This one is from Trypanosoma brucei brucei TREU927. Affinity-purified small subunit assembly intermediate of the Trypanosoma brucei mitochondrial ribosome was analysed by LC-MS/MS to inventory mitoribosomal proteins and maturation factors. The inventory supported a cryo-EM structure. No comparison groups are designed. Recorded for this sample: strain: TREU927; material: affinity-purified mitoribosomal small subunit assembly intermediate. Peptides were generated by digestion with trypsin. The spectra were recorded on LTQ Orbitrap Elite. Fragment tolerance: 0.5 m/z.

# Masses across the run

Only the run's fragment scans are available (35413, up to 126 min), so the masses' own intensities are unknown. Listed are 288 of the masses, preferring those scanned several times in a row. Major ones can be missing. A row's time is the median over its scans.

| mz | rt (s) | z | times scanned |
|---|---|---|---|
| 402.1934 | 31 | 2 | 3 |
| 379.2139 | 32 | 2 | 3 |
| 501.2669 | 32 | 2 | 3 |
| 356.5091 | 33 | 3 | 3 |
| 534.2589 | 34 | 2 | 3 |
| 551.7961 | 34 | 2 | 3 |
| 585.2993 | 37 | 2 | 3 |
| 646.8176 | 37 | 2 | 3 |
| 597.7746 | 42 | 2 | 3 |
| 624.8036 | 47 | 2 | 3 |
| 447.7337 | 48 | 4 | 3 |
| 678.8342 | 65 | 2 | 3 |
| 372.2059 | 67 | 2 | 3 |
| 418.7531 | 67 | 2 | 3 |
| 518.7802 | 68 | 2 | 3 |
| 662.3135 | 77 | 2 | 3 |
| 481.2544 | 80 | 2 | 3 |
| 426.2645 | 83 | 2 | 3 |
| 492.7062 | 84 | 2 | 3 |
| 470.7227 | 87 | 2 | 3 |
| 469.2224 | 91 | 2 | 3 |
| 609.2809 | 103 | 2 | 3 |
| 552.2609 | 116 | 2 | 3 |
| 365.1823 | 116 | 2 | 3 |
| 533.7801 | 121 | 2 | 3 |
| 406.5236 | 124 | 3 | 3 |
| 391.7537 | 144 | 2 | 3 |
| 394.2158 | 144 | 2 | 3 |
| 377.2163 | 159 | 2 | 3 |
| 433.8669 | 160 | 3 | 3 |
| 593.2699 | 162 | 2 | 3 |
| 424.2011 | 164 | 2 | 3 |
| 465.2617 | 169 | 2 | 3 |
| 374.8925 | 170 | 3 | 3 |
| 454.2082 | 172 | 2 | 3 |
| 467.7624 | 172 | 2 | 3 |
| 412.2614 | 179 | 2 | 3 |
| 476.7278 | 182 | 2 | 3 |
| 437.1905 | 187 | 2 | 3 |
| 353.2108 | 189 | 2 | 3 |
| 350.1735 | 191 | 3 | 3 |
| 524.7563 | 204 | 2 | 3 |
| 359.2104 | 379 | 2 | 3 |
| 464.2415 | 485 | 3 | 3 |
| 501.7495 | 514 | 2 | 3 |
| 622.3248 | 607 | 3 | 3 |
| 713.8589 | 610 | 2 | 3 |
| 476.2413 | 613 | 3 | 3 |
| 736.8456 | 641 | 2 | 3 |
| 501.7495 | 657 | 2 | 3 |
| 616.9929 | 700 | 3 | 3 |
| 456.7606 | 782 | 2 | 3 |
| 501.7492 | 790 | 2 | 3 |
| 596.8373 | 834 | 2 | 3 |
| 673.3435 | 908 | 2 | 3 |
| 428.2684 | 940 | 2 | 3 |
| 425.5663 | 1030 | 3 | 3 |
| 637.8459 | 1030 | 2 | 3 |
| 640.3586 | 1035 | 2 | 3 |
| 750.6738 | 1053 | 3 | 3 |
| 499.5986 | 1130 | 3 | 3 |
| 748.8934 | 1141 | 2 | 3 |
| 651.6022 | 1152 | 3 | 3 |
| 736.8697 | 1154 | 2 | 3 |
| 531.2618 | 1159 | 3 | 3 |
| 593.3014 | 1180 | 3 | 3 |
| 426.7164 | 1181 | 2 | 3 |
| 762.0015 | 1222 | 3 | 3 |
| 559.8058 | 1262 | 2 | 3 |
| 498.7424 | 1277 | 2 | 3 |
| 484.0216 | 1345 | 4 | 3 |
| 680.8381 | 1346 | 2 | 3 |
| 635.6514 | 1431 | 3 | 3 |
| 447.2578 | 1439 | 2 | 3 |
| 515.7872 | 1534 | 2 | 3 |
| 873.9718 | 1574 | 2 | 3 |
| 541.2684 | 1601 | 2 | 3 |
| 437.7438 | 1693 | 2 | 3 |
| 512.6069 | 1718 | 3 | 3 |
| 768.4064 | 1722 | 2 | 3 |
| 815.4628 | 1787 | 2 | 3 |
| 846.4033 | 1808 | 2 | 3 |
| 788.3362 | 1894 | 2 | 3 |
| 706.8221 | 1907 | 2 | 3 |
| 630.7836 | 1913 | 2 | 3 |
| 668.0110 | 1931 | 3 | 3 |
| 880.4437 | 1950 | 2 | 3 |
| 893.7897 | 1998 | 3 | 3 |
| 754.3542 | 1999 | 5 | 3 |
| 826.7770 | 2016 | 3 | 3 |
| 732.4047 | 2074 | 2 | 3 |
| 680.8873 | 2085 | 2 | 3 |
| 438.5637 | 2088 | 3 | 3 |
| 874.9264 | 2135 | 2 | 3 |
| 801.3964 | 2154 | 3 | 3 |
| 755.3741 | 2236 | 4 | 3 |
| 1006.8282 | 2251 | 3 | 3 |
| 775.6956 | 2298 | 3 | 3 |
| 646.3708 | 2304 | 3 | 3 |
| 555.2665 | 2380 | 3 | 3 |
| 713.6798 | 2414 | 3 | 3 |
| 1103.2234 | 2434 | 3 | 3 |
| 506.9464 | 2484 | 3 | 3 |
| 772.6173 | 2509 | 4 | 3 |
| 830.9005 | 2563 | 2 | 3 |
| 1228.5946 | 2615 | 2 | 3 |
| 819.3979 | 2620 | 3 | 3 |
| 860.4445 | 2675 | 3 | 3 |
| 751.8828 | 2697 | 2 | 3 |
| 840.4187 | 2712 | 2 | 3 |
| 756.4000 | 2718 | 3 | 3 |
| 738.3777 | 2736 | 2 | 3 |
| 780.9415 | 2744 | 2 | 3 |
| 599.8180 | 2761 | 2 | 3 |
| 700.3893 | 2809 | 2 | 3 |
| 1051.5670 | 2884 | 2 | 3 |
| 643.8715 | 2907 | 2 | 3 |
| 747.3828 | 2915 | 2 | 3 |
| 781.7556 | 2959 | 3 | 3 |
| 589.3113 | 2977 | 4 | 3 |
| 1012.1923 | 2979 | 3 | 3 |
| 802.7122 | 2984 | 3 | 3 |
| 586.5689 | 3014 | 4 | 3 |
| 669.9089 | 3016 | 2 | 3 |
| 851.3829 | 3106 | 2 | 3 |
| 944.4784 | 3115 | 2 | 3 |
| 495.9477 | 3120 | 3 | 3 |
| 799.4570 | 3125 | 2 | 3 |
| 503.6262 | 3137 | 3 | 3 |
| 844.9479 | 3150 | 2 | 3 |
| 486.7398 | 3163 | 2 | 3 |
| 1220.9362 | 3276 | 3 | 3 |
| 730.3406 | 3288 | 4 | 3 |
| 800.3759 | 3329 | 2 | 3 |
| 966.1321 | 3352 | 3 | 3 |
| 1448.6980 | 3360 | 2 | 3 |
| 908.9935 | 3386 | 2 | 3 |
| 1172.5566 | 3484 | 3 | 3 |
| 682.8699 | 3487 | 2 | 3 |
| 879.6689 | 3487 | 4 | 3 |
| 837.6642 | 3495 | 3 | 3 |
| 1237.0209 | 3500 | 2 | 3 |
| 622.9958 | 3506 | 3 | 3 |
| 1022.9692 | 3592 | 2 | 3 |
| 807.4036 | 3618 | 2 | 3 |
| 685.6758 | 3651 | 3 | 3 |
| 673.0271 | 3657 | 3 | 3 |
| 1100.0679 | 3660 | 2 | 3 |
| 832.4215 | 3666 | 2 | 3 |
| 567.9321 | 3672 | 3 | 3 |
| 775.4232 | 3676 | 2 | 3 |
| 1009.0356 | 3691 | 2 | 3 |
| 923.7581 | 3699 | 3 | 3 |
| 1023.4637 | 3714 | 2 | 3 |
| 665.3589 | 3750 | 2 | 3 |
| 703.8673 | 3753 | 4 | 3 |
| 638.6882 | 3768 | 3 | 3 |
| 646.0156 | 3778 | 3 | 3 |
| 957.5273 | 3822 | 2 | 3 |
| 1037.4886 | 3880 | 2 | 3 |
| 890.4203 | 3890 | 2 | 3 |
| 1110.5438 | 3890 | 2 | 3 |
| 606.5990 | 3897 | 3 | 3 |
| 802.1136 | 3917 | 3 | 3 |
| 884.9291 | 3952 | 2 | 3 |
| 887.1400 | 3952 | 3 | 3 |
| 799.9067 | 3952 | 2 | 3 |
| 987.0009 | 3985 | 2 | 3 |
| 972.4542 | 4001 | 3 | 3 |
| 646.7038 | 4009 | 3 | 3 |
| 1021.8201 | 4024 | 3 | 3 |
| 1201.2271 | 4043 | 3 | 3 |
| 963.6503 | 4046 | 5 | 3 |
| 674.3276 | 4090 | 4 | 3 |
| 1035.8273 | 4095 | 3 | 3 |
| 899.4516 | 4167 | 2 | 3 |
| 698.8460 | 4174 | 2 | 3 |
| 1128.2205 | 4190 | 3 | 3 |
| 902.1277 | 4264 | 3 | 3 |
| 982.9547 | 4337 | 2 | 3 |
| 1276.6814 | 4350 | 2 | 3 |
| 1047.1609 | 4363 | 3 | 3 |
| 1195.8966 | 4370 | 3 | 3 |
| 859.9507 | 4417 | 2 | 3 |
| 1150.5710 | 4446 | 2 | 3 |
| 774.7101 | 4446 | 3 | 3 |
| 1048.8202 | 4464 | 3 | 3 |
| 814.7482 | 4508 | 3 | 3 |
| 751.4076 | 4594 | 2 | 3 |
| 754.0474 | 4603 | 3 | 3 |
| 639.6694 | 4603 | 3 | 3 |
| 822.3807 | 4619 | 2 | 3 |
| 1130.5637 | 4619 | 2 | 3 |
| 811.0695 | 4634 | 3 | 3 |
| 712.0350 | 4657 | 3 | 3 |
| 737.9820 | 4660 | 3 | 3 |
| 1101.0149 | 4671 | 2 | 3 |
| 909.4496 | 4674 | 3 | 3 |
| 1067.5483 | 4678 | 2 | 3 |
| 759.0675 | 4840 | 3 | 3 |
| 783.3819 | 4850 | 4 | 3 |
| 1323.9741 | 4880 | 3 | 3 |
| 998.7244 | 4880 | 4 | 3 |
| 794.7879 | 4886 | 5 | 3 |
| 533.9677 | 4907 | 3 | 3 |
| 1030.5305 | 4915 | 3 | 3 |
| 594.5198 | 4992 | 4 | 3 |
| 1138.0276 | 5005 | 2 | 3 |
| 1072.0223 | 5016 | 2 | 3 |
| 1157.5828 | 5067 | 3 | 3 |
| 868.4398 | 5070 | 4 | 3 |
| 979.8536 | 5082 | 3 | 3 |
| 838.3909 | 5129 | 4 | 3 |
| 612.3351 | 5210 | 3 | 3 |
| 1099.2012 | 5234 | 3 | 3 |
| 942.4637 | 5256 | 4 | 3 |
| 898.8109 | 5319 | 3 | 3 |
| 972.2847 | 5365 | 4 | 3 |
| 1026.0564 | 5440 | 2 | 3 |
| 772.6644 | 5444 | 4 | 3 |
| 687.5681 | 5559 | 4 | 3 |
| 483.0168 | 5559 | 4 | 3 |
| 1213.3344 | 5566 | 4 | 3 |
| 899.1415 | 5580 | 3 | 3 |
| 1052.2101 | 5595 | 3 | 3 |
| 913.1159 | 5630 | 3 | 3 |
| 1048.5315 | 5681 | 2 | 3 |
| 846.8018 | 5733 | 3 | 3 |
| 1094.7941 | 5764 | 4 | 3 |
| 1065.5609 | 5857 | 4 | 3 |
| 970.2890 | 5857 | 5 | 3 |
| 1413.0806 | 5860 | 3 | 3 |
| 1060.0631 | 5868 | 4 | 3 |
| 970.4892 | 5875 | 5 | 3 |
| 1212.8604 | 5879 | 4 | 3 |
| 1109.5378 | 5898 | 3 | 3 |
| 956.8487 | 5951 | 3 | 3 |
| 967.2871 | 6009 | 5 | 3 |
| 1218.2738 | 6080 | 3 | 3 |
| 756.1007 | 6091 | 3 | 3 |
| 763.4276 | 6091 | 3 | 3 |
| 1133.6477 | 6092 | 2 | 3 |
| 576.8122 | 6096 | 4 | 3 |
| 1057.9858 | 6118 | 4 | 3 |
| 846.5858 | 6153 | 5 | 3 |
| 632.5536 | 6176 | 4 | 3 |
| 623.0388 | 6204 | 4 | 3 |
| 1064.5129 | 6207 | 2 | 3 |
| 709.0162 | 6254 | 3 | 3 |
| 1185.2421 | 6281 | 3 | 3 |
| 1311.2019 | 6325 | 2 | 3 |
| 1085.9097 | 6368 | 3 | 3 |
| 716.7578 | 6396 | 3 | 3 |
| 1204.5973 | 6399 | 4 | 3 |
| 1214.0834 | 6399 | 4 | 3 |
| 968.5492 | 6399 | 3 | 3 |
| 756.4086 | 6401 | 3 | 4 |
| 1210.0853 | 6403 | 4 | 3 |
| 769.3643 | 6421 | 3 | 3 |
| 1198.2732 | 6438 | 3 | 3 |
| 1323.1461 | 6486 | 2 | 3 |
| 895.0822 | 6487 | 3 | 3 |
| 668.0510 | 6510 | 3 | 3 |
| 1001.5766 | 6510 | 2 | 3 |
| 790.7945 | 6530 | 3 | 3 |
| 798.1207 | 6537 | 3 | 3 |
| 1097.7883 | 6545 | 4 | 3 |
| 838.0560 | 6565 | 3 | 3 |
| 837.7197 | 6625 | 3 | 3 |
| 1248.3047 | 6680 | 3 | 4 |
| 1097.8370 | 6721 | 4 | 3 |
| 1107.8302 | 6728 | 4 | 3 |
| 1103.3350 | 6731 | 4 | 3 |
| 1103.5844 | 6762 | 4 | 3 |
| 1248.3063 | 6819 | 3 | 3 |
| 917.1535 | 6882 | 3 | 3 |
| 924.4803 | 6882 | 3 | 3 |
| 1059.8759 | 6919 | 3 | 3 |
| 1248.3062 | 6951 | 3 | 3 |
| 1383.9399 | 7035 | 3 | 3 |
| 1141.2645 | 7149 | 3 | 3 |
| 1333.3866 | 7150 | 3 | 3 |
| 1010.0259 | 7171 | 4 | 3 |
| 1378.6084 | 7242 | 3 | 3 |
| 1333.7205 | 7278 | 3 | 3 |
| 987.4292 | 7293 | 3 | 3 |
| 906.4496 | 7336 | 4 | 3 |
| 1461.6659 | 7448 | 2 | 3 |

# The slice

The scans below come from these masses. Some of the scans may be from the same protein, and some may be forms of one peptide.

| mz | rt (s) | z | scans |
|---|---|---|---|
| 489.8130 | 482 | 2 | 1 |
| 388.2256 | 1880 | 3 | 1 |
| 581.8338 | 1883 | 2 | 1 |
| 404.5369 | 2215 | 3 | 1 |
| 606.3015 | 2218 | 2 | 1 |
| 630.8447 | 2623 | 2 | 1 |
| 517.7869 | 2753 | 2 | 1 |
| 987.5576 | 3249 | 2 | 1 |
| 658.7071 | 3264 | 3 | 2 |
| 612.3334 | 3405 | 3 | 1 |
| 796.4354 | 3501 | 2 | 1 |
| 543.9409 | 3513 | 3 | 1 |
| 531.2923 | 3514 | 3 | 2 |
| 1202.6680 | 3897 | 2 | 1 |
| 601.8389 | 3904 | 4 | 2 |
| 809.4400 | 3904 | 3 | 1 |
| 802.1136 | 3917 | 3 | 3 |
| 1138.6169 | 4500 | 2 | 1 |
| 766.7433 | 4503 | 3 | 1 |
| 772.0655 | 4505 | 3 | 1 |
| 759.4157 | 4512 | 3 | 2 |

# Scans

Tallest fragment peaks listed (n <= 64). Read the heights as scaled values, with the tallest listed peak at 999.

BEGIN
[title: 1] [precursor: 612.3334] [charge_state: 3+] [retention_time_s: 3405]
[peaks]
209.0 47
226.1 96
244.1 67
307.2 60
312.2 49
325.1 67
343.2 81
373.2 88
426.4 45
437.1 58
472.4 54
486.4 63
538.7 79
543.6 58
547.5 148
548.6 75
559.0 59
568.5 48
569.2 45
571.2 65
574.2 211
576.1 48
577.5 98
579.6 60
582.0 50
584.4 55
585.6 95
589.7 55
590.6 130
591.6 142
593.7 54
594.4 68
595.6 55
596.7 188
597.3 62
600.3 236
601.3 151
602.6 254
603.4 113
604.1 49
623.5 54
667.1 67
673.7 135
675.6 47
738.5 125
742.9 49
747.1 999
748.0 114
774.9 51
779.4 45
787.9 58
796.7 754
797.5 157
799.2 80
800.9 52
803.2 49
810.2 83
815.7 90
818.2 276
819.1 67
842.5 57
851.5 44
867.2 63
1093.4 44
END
Candidate peptides:
1) DKVFLFYAIDHITPR	99%
From: Uncharacterized protein (Tb07.13M20.420, Q57YA9)
Marked peaks: 373.2: y3; 486.4: y4; 623.5: y5; 738.5: y6; 851.5: y7; 426.4: y7(2+); 543.6: y9(2+); 673.7: y11(2+); 747.1: y12(2+); 796.7: y13(2+); 574.2: y14(3+); 244.1: b2; 343.2: b3; 675.6: b11(2+); 226.1: b2-18; 325.1: b3-18

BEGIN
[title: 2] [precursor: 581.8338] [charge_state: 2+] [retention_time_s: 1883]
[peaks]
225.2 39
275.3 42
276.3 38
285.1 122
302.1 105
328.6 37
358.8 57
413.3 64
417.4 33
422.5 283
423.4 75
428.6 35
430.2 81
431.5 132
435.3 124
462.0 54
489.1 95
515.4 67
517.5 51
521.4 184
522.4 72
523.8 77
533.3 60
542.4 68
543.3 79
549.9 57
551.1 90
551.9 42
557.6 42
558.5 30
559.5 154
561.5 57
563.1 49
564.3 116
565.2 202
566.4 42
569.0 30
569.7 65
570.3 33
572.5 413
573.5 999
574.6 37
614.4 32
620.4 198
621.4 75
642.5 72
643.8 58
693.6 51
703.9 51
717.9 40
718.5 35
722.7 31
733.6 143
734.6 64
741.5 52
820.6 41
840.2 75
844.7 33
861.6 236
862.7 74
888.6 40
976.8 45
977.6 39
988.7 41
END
Candidate peptides:
1) WDQLVVFKK	99%
From: Uncharacterized protein (Tb07.13M20.420, Q57YA9)
Marked peaks: 275.3: y2; 521.4: y4; 620.4: y5; 733.6: y6; 861.6: y7; 431.5: y7(2+); 489.1: y8(2+); 302.1: b2; 430.2: b3; 543.3: b4; 642.5: b5; 741.5: b6; 888.6: b7; 285.1: b2-17; 413.3: b3-17; 614.4: a5; 422.5: y3 or y7-18(2+); 572.5: prec-18(2+); 522.4: y4 isotope; 621.4: y5 isotope; 734.6: y6 isotope; 862.7: y7 isotope

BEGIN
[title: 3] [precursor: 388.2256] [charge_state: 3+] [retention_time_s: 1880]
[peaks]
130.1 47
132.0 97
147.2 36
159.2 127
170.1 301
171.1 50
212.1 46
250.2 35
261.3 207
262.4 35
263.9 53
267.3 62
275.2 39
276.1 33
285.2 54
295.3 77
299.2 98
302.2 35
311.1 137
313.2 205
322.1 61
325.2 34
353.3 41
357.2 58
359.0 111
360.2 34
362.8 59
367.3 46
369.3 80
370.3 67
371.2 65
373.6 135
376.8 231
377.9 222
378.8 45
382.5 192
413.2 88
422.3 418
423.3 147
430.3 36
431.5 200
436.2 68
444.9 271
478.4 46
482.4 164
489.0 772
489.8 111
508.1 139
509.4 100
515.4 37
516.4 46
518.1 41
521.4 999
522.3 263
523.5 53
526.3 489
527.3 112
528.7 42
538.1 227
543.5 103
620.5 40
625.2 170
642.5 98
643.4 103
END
Same neutral mass as scan 2, in a different charge state and at about the same time. Recurring here: scan 2's b3, b4, b5, y2, y4, y5, y7(2+) and y8(2+).
Candidate peptides:
1) WDQLVVFKK	99%
From: Uncharacterized protein (Tb07.13M20.420, Q57YA9)
Marked peaks: 147.2: y1; 275.2: y2; 422.3: y3; 521.4: y4; 261.3: y4(2+); 620.5: y5; 311.1: y5(2+); 367.3: y6(2+); 431.5: y7(2+); 489.0: y8(2+); 430.3: b3; 543.5: b4; 642.5: b5; 444.9: b7(2+); 413.2: b3-17; 382.5: prec-18(3+); 159.2: imm W; 423.3: y3 isotope; 522.3: y4 isotope

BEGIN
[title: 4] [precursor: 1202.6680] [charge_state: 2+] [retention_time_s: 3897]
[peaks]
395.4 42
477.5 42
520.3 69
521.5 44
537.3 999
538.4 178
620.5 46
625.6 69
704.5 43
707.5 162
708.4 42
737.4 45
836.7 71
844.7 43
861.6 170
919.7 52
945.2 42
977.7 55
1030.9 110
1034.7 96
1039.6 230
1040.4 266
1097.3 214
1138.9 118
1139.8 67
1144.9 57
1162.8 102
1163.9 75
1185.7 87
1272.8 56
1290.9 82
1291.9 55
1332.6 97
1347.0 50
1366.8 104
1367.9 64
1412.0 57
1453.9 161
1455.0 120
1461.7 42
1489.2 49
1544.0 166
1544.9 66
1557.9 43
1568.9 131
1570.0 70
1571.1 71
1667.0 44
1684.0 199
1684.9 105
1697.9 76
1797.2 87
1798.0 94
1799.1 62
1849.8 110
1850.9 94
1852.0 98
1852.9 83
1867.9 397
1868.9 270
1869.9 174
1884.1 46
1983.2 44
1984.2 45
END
Compared with scan 2, the neutral mass is about 1241.67 Da heavier. The peaks in common include scan 2's y5 and y7. Moved by the same mass: that scan's b2 to 1544.0 (b13 here), b5 to 1884.1 (b16 here), b6 to 1983.2 (b17 here).
Candidate peptides:
1) VLNPLAIDDYKWDQLVVFKK	99%
From: Uncharacterized protein (Tb07.13M20.420, Q57YA9)
Marked peaks: 620.5: y5; 861.6: y7; 1162.8: y9; 1290.9: y10; 1453.9: y11; 1568.9: y12; 1684.0: y13; 1797.2: y14; 1867.9: y15; 1039.6: y17(2+); 537.3: b5; 836.7: b8; 1544.0: b13; 1884.1: b16; 1983.2: b17; 844.7: y7-17; 1272.8: y10-18; 1667.0: y13-17; 1030.9: y17-18(2+); 520.3: b5-17; 704.5: b7-17; 538.4: b5 isotope; 1163.9: y9 isotope; 1291.9: y10 isotope; 1455.0: y11 isotope; 1544.9: b13 isotope; 1570.0: y12 isotope; 1684.9: y13 isotope; 1798.0: y14 isotope; 1868.9: y15 isotope; 1984.2: b17 isotope

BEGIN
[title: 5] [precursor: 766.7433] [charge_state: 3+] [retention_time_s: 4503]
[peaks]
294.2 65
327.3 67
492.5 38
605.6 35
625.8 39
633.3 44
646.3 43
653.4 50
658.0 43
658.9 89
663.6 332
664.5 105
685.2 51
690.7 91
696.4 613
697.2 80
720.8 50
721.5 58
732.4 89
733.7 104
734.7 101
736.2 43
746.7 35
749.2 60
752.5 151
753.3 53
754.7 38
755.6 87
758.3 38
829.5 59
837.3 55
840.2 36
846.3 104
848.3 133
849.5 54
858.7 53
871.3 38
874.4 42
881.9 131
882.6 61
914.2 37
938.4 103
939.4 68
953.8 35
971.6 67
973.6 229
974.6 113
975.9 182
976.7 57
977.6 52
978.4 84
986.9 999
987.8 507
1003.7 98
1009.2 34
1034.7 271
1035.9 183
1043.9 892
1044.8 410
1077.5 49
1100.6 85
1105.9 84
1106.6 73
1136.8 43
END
Candidate peptides:
1) VLNPLAIDDYKWDQLVVFK, carrying a sodium ion in place of a proton (+21.982 Da) at an undetermined site	90%
From: Uncharacterized protein (Tb07.13M20.420, Q57YA9)
Marked peaks: 294.2: y2; 492.5: y4; 605.6: y5; 733.7: y6; 1034.7: y8; 663.6: y10(2+); 846.3: y13(2+); 881.9: y14(2+); 938.4: y15(2+); 986.9: y16(2+); 1043.9: y17(2+); 696.4: y17(3+); 1100.6: y18(2+); 327.3: b3; 721.5: b7; 858.7: b8; 973.6: b9; 1136.8: b10; 953.8: b16(2+); 974.6: b9 isotope; 1035.9: y8 isotope

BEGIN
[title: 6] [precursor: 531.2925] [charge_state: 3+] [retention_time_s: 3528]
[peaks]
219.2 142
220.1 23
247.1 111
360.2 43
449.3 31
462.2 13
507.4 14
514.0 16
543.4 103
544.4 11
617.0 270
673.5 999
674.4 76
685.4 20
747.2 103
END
Relative to scan 1, the neutral mass is about 243.12 Da lighter. Shared peaks include that scan's y9(2+), y11(2+) and y12(2+).
Candidate peptides:
1) VFLFYAIDHITPR	90%
From: Uncharacterized protein (Tb07.13M20.420, Q57YA9)
Marked peaks: 543.4: y9(2+); 617.0: y10(2+); 673.5: y11(2+); 449.3: y11(3+); 747.2: y12(2+); 247.1: b2; 360.2: b3; 507.4: b4; 219.2: a2

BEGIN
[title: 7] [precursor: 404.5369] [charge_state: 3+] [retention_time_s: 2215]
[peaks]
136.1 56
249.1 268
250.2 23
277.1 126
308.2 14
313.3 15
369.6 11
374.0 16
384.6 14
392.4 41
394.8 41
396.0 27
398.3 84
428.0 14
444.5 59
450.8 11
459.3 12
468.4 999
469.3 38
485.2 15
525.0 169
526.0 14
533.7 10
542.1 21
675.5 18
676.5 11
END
Candidate peptides:
1) YLFLMHMEK	99%
From: Uncharacterized protein (Tb07.13M20.420, Q57YA9)
Marked peaks: 468.4: y7(2+); 525.0: y8(2+); 277.1: b2; 249.1: a2

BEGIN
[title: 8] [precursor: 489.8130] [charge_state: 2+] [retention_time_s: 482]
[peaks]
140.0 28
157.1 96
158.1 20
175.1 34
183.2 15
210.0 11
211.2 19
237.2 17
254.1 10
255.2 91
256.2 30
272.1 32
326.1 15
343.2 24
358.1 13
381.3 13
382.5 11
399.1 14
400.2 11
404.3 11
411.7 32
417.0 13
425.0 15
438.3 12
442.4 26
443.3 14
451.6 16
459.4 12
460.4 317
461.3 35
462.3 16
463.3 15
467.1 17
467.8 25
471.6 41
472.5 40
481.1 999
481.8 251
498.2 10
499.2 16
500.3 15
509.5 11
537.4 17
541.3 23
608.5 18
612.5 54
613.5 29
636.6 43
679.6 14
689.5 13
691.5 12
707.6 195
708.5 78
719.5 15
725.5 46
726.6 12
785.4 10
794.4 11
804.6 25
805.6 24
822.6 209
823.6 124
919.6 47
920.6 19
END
Candidate peptides:
1) RPLAVVAPR	99%
From: Uncharacterized protein (Tb07.13M20.420, Q57YA9)
Marked peaks: 175.1: y1; 272.1: y2; 343.2: y3; 442.4: y4; 541.3: y5; 612.5: y6; 725.5: y7; 822.6: y8; 636.6: b6; 707.6: b7; 804.6: b8; 157.1: y1-18; 255.2: y2-17; 481.1: prec-18(2+); 481.8: prec-17(2+); 726.6: y7 isotope; 823.6: y8 isotope

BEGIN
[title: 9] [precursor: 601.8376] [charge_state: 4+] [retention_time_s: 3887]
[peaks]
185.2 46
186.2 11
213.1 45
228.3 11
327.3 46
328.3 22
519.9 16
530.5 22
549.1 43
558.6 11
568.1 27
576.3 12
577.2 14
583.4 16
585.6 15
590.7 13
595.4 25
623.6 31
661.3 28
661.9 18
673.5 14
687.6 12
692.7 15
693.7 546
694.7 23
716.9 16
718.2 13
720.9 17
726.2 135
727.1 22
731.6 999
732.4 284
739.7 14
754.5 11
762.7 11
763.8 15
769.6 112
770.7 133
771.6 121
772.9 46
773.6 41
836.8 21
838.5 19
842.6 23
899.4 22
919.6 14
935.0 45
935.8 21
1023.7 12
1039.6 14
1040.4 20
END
Compared with scan 5, this peptide measures about 106.11 Da heavier. The peaks in common include scan 5's b3. Shifted by that mass, divided by the ion's charge: that scan's y13(2+) to 899.4 (y14(2+) here), y17(3+) to 731.6 (y18(3+) here).
Candidate peptides:
1) VLNPLAIDDYKWDQLVVFKK	99%
From: Uncharacterized protein (Tb07.13M20.420, Q57YA9)
Marked peaks: 842.6: y13(2+); 899.4: y14(2+); 623.6: y15(3+); 661.3: y16(3+); 693.7: y17(3+); 731.6: y18(3+); 769.6: y19(3+); 213.1: b2; 327.3: b3; 185.2: a2

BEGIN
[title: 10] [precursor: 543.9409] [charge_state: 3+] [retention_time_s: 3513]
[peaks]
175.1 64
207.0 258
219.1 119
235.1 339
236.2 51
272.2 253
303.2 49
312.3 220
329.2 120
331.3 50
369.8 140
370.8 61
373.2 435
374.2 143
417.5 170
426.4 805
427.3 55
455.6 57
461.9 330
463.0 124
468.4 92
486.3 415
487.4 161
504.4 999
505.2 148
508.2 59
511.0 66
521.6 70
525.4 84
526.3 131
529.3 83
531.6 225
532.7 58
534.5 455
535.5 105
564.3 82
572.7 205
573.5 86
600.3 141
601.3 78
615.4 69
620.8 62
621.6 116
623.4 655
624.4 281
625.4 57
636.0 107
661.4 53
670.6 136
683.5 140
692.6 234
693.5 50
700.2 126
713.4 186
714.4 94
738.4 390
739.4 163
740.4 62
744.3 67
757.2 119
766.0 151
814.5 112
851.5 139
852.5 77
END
Candidate peptides: not identified

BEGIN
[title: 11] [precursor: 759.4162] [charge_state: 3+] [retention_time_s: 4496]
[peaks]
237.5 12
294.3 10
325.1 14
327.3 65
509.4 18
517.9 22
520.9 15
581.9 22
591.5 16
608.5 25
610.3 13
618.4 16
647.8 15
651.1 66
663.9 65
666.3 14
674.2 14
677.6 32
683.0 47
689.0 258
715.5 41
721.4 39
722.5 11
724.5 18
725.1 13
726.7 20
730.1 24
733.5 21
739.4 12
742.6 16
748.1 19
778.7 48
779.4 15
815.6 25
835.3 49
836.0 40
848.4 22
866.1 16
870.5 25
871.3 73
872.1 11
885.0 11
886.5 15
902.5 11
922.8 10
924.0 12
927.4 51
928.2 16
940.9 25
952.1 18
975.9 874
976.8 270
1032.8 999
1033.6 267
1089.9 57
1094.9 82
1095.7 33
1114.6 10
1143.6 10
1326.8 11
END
Compared with scan 5, this peptide measures about 21.98 Da lighter. The peaks in common include that scan's b3, b7 and y6. Shifted by that mass, divided by the ion's charge: scan 5's y13(2+) to 835.3, y14(2+) to 870.5, y15(2+) to 927.4, y16(2+) to 975.9, y17(2+) to 1032.8.
Candidate peptides:
1) VLNPLAIDDYKWDQLVVFK	99%
From: Uncharacterized protein (Tb07.13M20.420, Q57YA9)
Marked peaks: 733.5: y6; 848.4: y7; 517.9: y8(2+); 581.9: y9(2+); 778.7: y12(2+); 835.3: y13(2+); 870.5: y14(2+); 927.4: y15(2+); 975.9: y16(2+); 1032.8: y17(2+); 689.0: y17(3+); 327.3: b3; 608.5: b6; 721.4: b7; 722.5: b7 isotope

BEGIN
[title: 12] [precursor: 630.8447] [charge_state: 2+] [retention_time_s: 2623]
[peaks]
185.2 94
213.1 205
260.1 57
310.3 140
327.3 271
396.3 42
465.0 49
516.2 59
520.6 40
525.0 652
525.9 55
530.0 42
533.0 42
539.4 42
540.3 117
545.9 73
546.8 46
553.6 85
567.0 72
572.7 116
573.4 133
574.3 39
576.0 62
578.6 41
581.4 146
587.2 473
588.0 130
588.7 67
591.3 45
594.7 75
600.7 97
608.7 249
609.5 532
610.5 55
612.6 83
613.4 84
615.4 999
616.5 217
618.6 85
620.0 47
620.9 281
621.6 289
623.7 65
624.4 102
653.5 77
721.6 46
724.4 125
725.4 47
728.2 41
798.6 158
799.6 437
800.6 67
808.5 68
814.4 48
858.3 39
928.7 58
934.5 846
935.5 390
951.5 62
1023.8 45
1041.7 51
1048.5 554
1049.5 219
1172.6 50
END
Against scan 11, this peptide measures about 1015.55 Da lighter. Recurring here: scan 11's b3 and b7. Shifted by that mass, divided by the ion's charge: that scan's y17(2+) to 525.0 (y9(2+) here).
Candidate peptides:
1) VLNPLAIDDYK	99%
From: Uncharacterized protein (Tb07.13M20.420, Q57YA9)
Marked peaks: 540.3: y4; 653.5: y5; 724.4: y6; 934.5: y8; 1048.5: y9; 525.0: y9(2+); 581.4: y10(2+); 213.1: b2; 327.3: b3; 721.6: b7; 951.5: b9; 185.2: a2; 396.3: a4; 808.5: a8; 310.3: y2 or b3-17; 725.4: y6 isotope; 935.5: y8 isotope; 1049.5: y9 isotope

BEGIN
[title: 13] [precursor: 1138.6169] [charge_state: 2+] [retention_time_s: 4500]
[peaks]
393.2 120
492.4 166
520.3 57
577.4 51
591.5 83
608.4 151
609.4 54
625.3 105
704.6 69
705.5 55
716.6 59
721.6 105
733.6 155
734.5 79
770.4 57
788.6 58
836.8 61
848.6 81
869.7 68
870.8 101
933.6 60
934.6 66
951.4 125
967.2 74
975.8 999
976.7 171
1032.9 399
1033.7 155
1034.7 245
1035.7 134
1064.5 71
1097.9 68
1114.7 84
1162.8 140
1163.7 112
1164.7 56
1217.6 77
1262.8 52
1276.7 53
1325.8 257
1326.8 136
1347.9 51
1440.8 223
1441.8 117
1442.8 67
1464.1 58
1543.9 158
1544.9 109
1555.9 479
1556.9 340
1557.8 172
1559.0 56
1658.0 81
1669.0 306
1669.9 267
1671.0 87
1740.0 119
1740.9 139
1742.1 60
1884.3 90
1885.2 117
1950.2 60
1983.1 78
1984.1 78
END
Same neutral mass as scan 11, in a different charge state and at about the same time. Shared peaks include scan 11's b6, b7, y6, y7, y14(2+), y16(2+) and y17(2+).
Candidate peptides:
1) VLNPLAIDDYKWDQLVVFK	99%
From: Uncharacterized protein (Tb07.13M20.420, Q57YA9)
Marked peaks: 393.2: y3; 492.4: y4; 733.6: y6; 848.6: y7; 1034.7: y8; 1162.8: y9; 1325.8: y10; 1440.8: y11; 1555.9: y12; 1669.0: y13; 1740.0: y14; 870.8: y14(2+); 1950.2: y16; 975.8: y16(2+); 1032.9: y17(2+); 608.4: b6; 721.6: b7; 951.4: b9; 1114.7: b10; 1543.9: b13; 1884.3: b16; 1983.1: b17; 716.6: y6-17; 520.3: b5-17; 591.5: b6-17; 704.6: b7-17; 933.6: b9-18; 934.6: b9-17; 609.4: b6 isotope; 734.5: y6 isotope; 1035.7: y8 isotope; 1163.7: y9 isotope; 1326.8: y10 isotope; 1441.8: y11 isotope; 1544.9: b13 isotope; 1556.9: y12 isotope; 1669.9: y13 isotope; 1740.9: y14 isotope; 1885.2: b16 isotope; 1984.1: b17 isotope

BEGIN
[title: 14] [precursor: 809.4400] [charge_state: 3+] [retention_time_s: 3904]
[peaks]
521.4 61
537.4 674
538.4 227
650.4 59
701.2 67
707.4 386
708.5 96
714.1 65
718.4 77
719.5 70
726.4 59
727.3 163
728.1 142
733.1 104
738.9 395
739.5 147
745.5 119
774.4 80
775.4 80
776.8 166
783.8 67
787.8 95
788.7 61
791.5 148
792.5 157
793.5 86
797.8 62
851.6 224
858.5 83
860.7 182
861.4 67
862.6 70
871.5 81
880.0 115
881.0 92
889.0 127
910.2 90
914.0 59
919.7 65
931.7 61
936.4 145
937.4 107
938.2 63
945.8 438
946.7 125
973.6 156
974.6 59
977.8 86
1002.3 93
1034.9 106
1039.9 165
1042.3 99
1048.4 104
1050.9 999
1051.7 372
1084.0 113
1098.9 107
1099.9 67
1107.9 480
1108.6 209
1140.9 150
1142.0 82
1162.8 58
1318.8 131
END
Compared with scan 4, this peptide measures about 21.98 Da heavier. Recurring here: that scan's b5 and y9. Moved by the same mass, divided by the ion's charge: that scan's b8 to 858.5, y17(2+) to 1050.9.
Candidate peptides:
1) VLNPLAIDDYKWDQLVVFKK, carrying a sodium ion in place of a proton (+21.982 Da) at an undetermined site	90%
From: Uncharacterized protein (Tb07.13M20.420, Q57YA9)
Marked peaks: 521.4: y4; 1162.8: y9; 727.3: y11(2+); 910.2: y14(2+); 945.8: y15(2+); 1002.3: y16(2+); 1050.9: y17(2+); 1107.9: y18(2+); 738.9: y18(3+); 537.4: b5; 858.5: b8; 973.6: b9; 1140.9: b19(2+); 718.4: y11-18(2+); 774.4: b13-18(2+); 538.4: b5 isotope; 974.6: b9 isotope

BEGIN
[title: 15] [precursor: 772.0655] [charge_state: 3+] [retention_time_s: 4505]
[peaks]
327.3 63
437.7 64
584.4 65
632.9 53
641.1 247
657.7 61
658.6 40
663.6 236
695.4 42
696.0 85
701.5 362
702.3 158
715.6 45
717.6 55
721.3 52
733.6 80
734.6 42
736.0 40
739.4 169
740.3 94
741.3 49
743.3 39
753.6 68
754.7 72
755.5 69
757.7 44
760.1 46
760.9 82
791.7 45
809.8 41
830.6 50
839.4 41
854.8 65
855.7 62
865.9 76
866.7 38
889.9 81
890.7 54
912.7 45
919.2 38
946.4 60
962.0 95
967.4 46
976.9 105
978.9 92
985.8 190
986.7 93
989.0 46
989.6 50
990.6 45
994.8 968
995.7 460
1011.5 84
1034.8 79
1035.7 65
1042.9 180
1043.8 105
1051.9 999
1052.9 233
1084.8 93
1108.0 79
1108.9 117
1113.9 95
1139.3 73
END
Compared with scan 11, this peptide measures about 37.95 Da heavier. The peaks in common include scan 11's b3. Moved by the same mass, divided by the ion's charge: scan 11's y14(2+) to 889.9, y16(2+) to 994.8, y17(2+) to 1051.9, y17(3+) to 701.5.
Candidate peptides:
1) VLNPLAIDDYKWDQLVVFK with a potassium ion in place of a proton (+37.956 Da) (unlocalised)	90%
From: Uncharacterized protein (Tb07.13M20.420, Q57YA9)
Marked peaks: 889.9: y14(2+); 994.8: y16(2+); 1051.9: y17(2+); 701.5: y17(3+); 1108.0: y18(2+); 739.4: y18(3+); 327.3: b3; 989.6: b9; 641.1: b11(2+); 1011.5: b17(2+); 1084.8: b18(2+); 663.6: y10(2+) or y16(3+)

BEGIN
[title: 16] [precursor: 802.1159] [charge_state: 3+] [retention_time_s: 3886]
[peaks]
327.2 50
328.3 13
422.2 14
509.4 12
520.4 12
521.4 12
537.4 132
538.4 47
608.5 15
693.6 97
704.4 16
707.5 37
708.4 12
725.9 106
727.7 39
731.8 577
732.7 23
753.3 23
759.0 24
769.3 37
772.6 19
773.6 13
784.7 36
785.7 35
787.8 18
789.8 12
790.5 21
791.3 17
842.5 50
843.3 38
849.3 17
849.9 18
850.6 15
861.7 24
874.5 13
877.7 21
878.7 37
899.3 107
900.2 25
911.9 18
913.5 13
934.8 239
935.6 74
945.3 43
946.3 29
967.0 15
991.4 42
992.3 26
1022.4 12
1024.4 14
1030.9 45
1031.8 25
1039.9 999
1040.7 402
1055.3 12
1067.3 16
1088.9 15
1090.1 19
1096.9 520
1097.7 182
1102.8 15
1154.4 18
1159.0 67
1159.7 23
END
Same neutral mass as scan 4, in a different charge state and at about the same time. The peaks in common include that scan's b5, y7 and y17(2+).
Candidate peptides:
1) VLNPLAIDDYKWDQLVVFKK	99%
From: Uncharacterized protein (Tb07.13M20.420, Q57YA9)
Marked peaks: 861.7: y7; 727.7: y11(2+); 842.5: y13(2+); 899.3: y14(2+); 934.8: y15(2+); 991.4: y16(2+); 1039.9: y17(2+); 693.6: y17(3+); 1096.9: y18(2+); 731.8: y18(3+); 769.3: y19(3+); 327.2: b3; 537.4: b5; 538.4: b5 isotope

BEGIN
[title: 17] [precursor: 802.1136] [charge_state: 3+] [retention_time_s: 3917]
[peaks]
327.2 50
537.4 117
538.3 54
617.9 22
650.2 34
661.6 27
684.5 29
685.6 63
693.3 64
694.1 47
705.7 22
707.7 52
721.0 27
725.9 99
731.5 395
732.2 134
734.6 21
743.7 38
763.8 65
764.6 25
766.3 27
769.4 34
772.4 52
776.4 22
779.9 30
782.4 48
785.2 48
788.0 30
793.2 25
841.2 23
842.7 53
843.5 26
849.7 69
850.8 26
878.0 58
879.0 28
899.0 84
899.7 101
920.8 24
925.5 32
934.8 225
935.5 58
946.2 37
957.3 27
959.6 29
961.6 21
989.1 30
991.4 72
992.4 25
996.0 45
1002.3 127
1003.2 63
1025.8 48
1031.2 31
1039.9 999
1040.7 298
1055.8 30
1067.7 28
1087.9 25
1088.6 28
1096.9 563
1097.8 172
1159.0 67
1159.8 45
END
The same neutral mass as scan 9, in a different charge state. Recurring here: scan 9's b3, y14(2+) and y18(3+).
Candidate peptides:
1) VLNPLAIDDYKWDQLVVFKK	90%
From: Uncharacterized protein (Tb07.13M20.420, Q57YA9)
Marked peaks: 785.2: y12(2+); 899.0: y14(2+); 934.8: y15(2+); 1039.9: y17(2+); 1096.9: y18(2+); 731.5: y18(3+); 327.2: b3; 537.4: b5; 538.3: b5 isotope

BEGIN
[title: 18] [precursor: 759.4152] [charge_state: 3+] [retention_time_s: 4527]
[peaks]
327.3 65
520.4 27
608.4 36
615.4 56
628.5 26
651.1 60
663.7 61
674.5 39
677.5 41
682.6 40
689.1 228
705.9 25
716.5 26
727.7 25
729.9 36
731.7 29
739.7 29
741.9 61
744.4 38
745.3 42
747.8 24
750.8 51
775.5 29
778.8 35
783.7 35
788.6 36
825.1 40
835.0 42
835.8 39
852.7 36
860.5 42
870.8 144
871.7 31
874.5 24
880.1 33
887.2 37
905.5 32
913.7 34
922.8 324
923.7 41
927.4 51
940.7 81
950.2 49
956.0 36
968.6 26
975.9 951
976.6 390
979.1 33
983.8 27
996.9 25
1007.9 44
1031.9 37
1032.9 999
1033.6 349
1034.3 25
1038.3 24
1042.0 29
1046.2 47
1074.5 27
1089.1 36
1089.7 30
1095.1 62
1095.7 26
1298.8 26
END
The same precursor as scan 11. Recurring here: scan 11's b3, b6, y13(2+), y14(2+), y16(2+), y17(2+) and y17(3+).
Candidate peptides:
1) VLNPLAIDDYKWDQLVVFK	99%
From: Uncharacterized protein (Tb07.13M20.420, Q57YA9)
Marked peaks: 835.0: y13(2+); 870.8: y14(2+); 975.9: y16(2+); 1032.9: y17(2+); 689.1: y17(3+); 1089.1: y18(2+); 327.3: b3; 608.4: b6; 716.5: y6-17

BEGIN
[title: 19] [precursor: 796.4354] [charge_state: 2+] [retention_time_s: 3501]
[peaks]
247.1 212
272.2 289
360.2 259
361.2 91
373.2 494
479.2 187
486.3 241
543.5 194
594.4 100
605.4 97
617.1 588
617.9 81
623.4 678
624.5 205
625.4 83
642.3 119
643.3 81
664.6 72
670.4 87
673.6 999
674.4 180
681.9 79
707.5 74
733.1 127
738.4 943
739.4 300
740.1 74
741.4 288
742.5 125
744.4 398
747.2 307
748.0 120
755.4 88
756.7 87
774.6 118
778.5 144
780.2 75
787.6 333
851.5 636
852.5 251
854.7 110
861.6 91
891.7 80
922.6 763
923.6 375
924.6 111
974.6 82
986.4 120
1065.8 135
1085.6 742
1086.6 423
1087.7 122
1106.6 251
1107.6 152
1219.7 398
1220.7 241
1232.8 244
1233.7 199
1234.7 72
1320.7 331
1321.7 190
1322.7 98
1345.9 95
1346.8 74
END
Same neutral mass as scan 6, in a different charge state and at about the same time. The peaks in common include scan 6's b2, b3, y9(2+), y10(2+), y11(2+) and y12(2+).
Candidate peptides:
1) VFLFYAIDHITPR	99%
From: Uncharacterized protein (Tb07.13M20.420, Q57YA9)
Marked peaks: 272.2: y2; 373.2: y3; 486.3: y4; 623.4: y5; 738.4: y6; 851.5: y7; 922.6: y8; 1085.6: y9; 543.5: y9(2+); 1232.8: y10; 617.1: y10(2+); 1345.9: y11; 673.6: y11(2+); 747.2: y12(2+); 247.1: b2; 360.2: b3; 670.4: b5; 741.4: b6; 1106.6: b9; 1219.7: b10; 1320.7: b11; 605.4: y5-18; 664.6: y11-18(2+); 642.3: a5; 787.6: prec-18(2+); 361.2: b3 isotope; 624.5: y5 isotope; 739.4: y6 isotope; 742.5: b6 isotope; 852.5: y7 isotope; 923.6: y8 isotope; 1086.6: y9 isotope; 1107.6: b9 isotope; 1220.7: b10 isotope; 1233.7: y10 isotope; 1321.7: b11 isotope; 1346.8: y11 isotope

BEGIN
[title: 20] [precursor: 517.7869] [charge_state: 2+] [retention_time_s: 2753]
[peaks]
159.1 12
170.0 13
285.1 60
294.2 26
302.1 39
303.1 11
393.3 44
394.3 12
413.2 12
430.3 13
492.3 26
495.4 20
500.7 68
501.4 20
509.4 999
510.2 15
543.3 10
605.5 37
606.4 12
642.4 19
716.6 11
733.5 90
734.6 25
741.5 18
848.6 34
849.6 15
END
Relative to scan 2, this peptide measures about 128.09 Da lighter. The peaks in common include scan 2's b2, b3, b4, b5 and b6. Shifted by that mass: scan 2's y4 to 393.3 (y3 here), y5 to 492.3 (y4 here), y6 to 605.5 (y5 here), y7 to 733.5 (y6 here).
Candidate peptides:
1) WDQLVVFK	99%
From: Uncharacterized protein (Tb07.13M20.420, Q57YA9)
Marked peaks: 294.2: y2; 393.3: y3; 492.3: y4; 605.5: y5; 733.5: y6; 848.6: y7; 302.1: b2; 430.3: b3; 543.3: b4; 642.4: b5; 741.5: b6; 285.1: b2-17; 413.2: b3-17; 394.3: y3 isotope; 606.4: y5 isotope; 734.6: y6 isotope; 849.6: y7 isotope

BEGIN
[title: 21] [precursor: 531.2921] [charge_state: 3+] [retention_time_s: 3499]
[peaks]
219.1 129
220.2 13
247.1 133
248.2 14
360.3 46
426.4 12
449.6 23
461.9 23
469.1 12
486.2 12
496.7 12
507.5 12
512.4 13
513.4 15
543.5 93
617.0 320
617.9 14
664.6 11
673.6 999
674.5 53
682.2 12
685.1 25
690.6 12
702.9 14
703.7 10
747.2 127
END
The same precursor as scan 6 and at about the same time. The peaks in common include that scan's b2, b3, y9(2+), y10(2+), y11(2+), y11(3+) and y12(2+).
Candidate peptides:
1) VFLFYAIDHITPR	99%
From: Uncharacterized protein (Tb07.13M20.420, Q57YA9)
Marked peaks: 461.9: y8(2+); 543.5: y9(2+); 617.0: y10(2+); 673.6: y11(2+); 449.6: y11(3+); 747.2: y12(2+); 247.1: b2; 360.3: b3; 219.1: a2

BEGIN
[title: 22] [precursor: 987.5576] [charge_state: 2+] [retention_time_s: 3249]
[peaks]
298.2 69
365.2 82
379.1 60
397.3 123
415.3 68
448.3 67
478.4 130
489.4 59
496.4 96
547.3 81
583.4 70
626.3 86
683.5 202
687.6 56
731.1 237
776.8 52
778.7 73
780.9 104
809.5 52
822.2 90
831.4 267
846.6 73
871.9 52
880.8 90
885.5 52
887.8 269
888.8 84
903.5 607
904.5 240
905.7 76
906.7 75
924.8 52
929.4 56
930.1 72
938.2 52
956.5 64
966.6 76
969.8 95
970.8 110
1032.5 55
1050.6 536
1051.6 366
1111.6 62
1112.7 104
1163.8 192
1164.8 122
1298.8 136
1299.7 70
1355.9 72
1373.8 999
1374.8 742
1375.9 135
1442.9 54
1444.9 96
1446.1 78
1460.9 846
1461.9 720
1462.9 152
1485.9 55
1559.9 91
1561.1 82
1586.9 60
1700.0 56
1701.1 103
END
Candidate peptides:
1) VTITVSPLLFGYGHTIQK	99%
From: Uncharacterized protein (Tb07.13M20.420, Q57YA9)
Marked peaks: 489.4: y4; 626.3: y5; 683.5: y6; 846.6: y7; 903.5: y8; 1050.6: y9; 1163.8: y10; 1373.8: y12; 687.6: y12(2+); 1460.9: y13; 731.1: y13(2+); 1559.9: y14; 780.9: y14(2+); 831.4: y15(2+); 887.8: y16(2+); 938.2: y17(2+); 415.3: b4; 924.8: b9; 1485.9: b14; 1586.9: b15; 1700.0: b16; 885.5: y8-18; 1032.5: y9-18; 1355.9: y12-18; 1442.9: y13-18; 822.2: y15-18(2+); 397.3: b4-18; 496.4: b5-18; 583.4: b6-18; 904.5: y8 isotope; 1051.6: y9 isotope; 1164.8: y10 isotope; 1374.8: y12 isotope; 1461.9: y13 isotope; 1561.1: y14 isotope

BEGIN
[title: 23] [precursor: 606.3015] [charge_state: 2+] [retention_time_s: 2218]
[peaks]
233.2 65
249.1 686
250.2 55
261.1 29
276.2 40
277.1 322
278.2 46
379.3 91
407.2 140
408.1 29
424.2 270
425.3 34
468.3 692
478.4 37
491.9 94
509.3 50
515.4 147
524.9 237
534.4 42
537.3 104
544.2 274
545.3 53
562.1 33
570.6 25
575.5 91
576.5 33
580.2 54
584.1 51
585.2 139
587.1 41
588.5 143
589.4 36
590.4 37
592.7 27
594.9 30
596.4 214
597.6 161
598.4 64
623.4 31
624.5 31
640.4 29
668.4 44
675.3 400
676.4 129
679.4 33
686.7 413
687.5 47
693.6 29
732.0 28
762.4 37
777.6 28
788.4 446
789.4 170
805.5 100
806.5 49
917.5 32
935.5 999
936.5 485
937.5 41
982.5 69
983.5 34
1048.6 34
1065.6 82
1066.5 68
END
Same neutral mass as scan 7, at another charge and at about the same time. The peaks in common include scan 7's b2, y7(2+) and y8(2+).
Candidate peptides:
1) YLFLMHMEK	99%
From: Uncharacterized protein (Tb07.13M20.420, Q57YA9)
Marked peaks: 276.2: y2; 407.2: y3; 544.2: y4; 675.3: y5; 788.4: y6; 935.5: y7; 468.3: y7(2+); 1048.6: y8; 524.9: y8(2+); 277.1: b2; 424.2: b3; 537.3: b4; 668.4: b5; 805.5: b6; 1065.6: b8; 249.1: a2; 509.3: a4; 640.4: a5; 408.1: y3 isotope; 425.3: b3 isotope; 545.3: y4 isotope; 676.4: y5 isotope; 789.4: y6 isotope; 806.5: b6 isotope; 1066.5: b8 isotope

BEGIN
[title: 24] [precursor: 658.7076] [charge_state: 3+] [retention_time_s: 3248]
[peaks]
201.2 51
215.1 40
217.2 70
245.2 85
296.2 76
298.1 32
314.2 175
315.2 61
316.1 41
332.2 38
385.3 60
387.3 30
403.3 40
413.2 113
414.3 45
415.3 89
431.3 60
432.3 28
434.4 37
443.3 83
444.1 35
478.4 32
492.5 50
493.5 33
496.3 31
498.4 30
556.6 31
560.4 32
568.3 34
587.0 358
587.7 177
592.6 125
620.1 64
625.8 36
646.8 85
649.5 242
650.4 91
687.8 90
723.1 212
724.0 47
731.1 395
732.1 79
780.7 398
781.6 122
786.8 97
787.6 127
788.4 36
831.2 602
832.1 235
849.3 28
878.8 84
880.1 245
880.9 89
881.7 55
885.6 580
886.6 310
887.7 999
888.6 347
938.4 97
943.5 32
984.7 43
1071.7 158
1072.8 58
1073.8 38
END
The same neutral mass as scan 22, at another charge and at about the same time. Shared peaks include scan 22's b4, y12(2+), y13(2+), y14(2+), y15(2+), y16(2+) and y17(2+).
Candidate peptides:
1) VTITVSPLLFGYGHTIQK	90%
From: Uncharacterized protein (Tb07.13M20.420, Q57YA9)
Marked peaks: 245.2: y4(2+); 687.8: y12(2+); 731.1: y13(2+); 780.7: y14(2+); 831.2: y15(2+); 887.7: y16(2+); 938.4: y17(2+); 201.2: b2; 314.2: b3; 415.3: b4; 1071.7: b10; 646.8: b12(2+); 885.6: y8-18; 878.8: y16-18(2+); 296.2: b3-18; 496.3: b5-18; 886.6: y8-18 isotope; 1072.8: b10 isotope

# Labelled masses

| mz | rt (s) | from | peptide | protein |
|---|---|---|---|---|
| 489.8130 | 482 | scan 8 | RPLAVVAPR | Tb07.13M20.420 |
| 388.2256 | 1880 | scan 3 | WDQLVVFKK | Tb07.13M20.420 |
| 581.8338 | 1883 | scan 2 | WDQLVVFKK | Tb07.13M20.420 |
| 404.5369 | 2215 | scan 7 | YLFLMHMEK | Tb07.13M20.420 |
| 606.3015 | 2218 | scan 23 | YLFLMHMEK | Tb07.13M20.420 |
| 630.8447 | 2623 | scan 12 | VLNPLAIDDYK | Tb07.13M20.420 |
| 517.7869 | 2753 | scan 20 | WDQLVVFK | Tb07.13M20.420 |
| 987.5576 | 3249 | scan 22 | VTITVSPLLFGYGHTIQK | Tb07.13M20.420 |
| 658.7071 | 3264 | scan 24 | VTITVSPLLFGYGHTIQK | Tb07.13M20.420 |
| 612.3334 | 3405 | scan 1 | DKVFLFYAIDHITPR | Tb07.13M20.420 |
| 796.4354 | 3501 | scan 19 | VFLFYAIDHITPR | Tb07.13M20.420 |
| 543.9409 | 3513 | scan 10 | unassigned | - |
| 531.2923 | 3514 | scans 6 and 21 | VFLFYAIDHITPR | Tb07.13M20.420 |
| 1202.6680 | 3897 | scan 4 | VLNPLAIDDYKWDQLVVFKK | Tb07.13M20.420 |
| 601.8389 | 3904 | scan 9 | VLNPLAIDDYKWDQLVVFKK | Tb07.13M20.420 |
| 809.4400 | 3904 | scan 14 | VLNPLAIDDYKWDQLVVFKK with a sodium ion in place of a proton (+21.982 Da) (unlocalised) | Tb07.13M20.420 |
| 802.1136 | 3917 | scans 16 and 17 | VLNPLAIDDYKWDQLVVFKK | Tb07.13M20.420 |
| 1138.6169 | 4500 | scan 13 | VLNPLAIDDYKWDQLVVFK | Tb07.13M20.420 |
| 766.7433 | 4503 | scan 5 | VLNPLAIDDYKWDQLVVFK with a sodium ion in place of a proton (+21.982 Da) (unlocalised) | Tb07.13M20.420 |
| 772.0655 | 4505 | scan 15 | VLNPLAIDDYKWDQLVVFK + a potassium ion in place of a proton (+37.956 Da) (site open) | Tb07.13M20.420 |
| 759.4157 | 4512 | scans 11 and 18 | VLNPLAIDDYKWDQLVVFK | Tb07.13M20.420 |

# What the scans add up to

- Scans 1, 2, 3, 4, 5, 6, 7, 8, 9, 11, 12, 13, 14, 15, 16, 17, 18, 19, 20, 21, 22, 23 and 24: 10 peptides of Uncharacterized protein (Tb07.13M20.420, Q57YA9). These scans cover residues 159-167, 172-198, 217-231 and 276-295 of its 309 residues.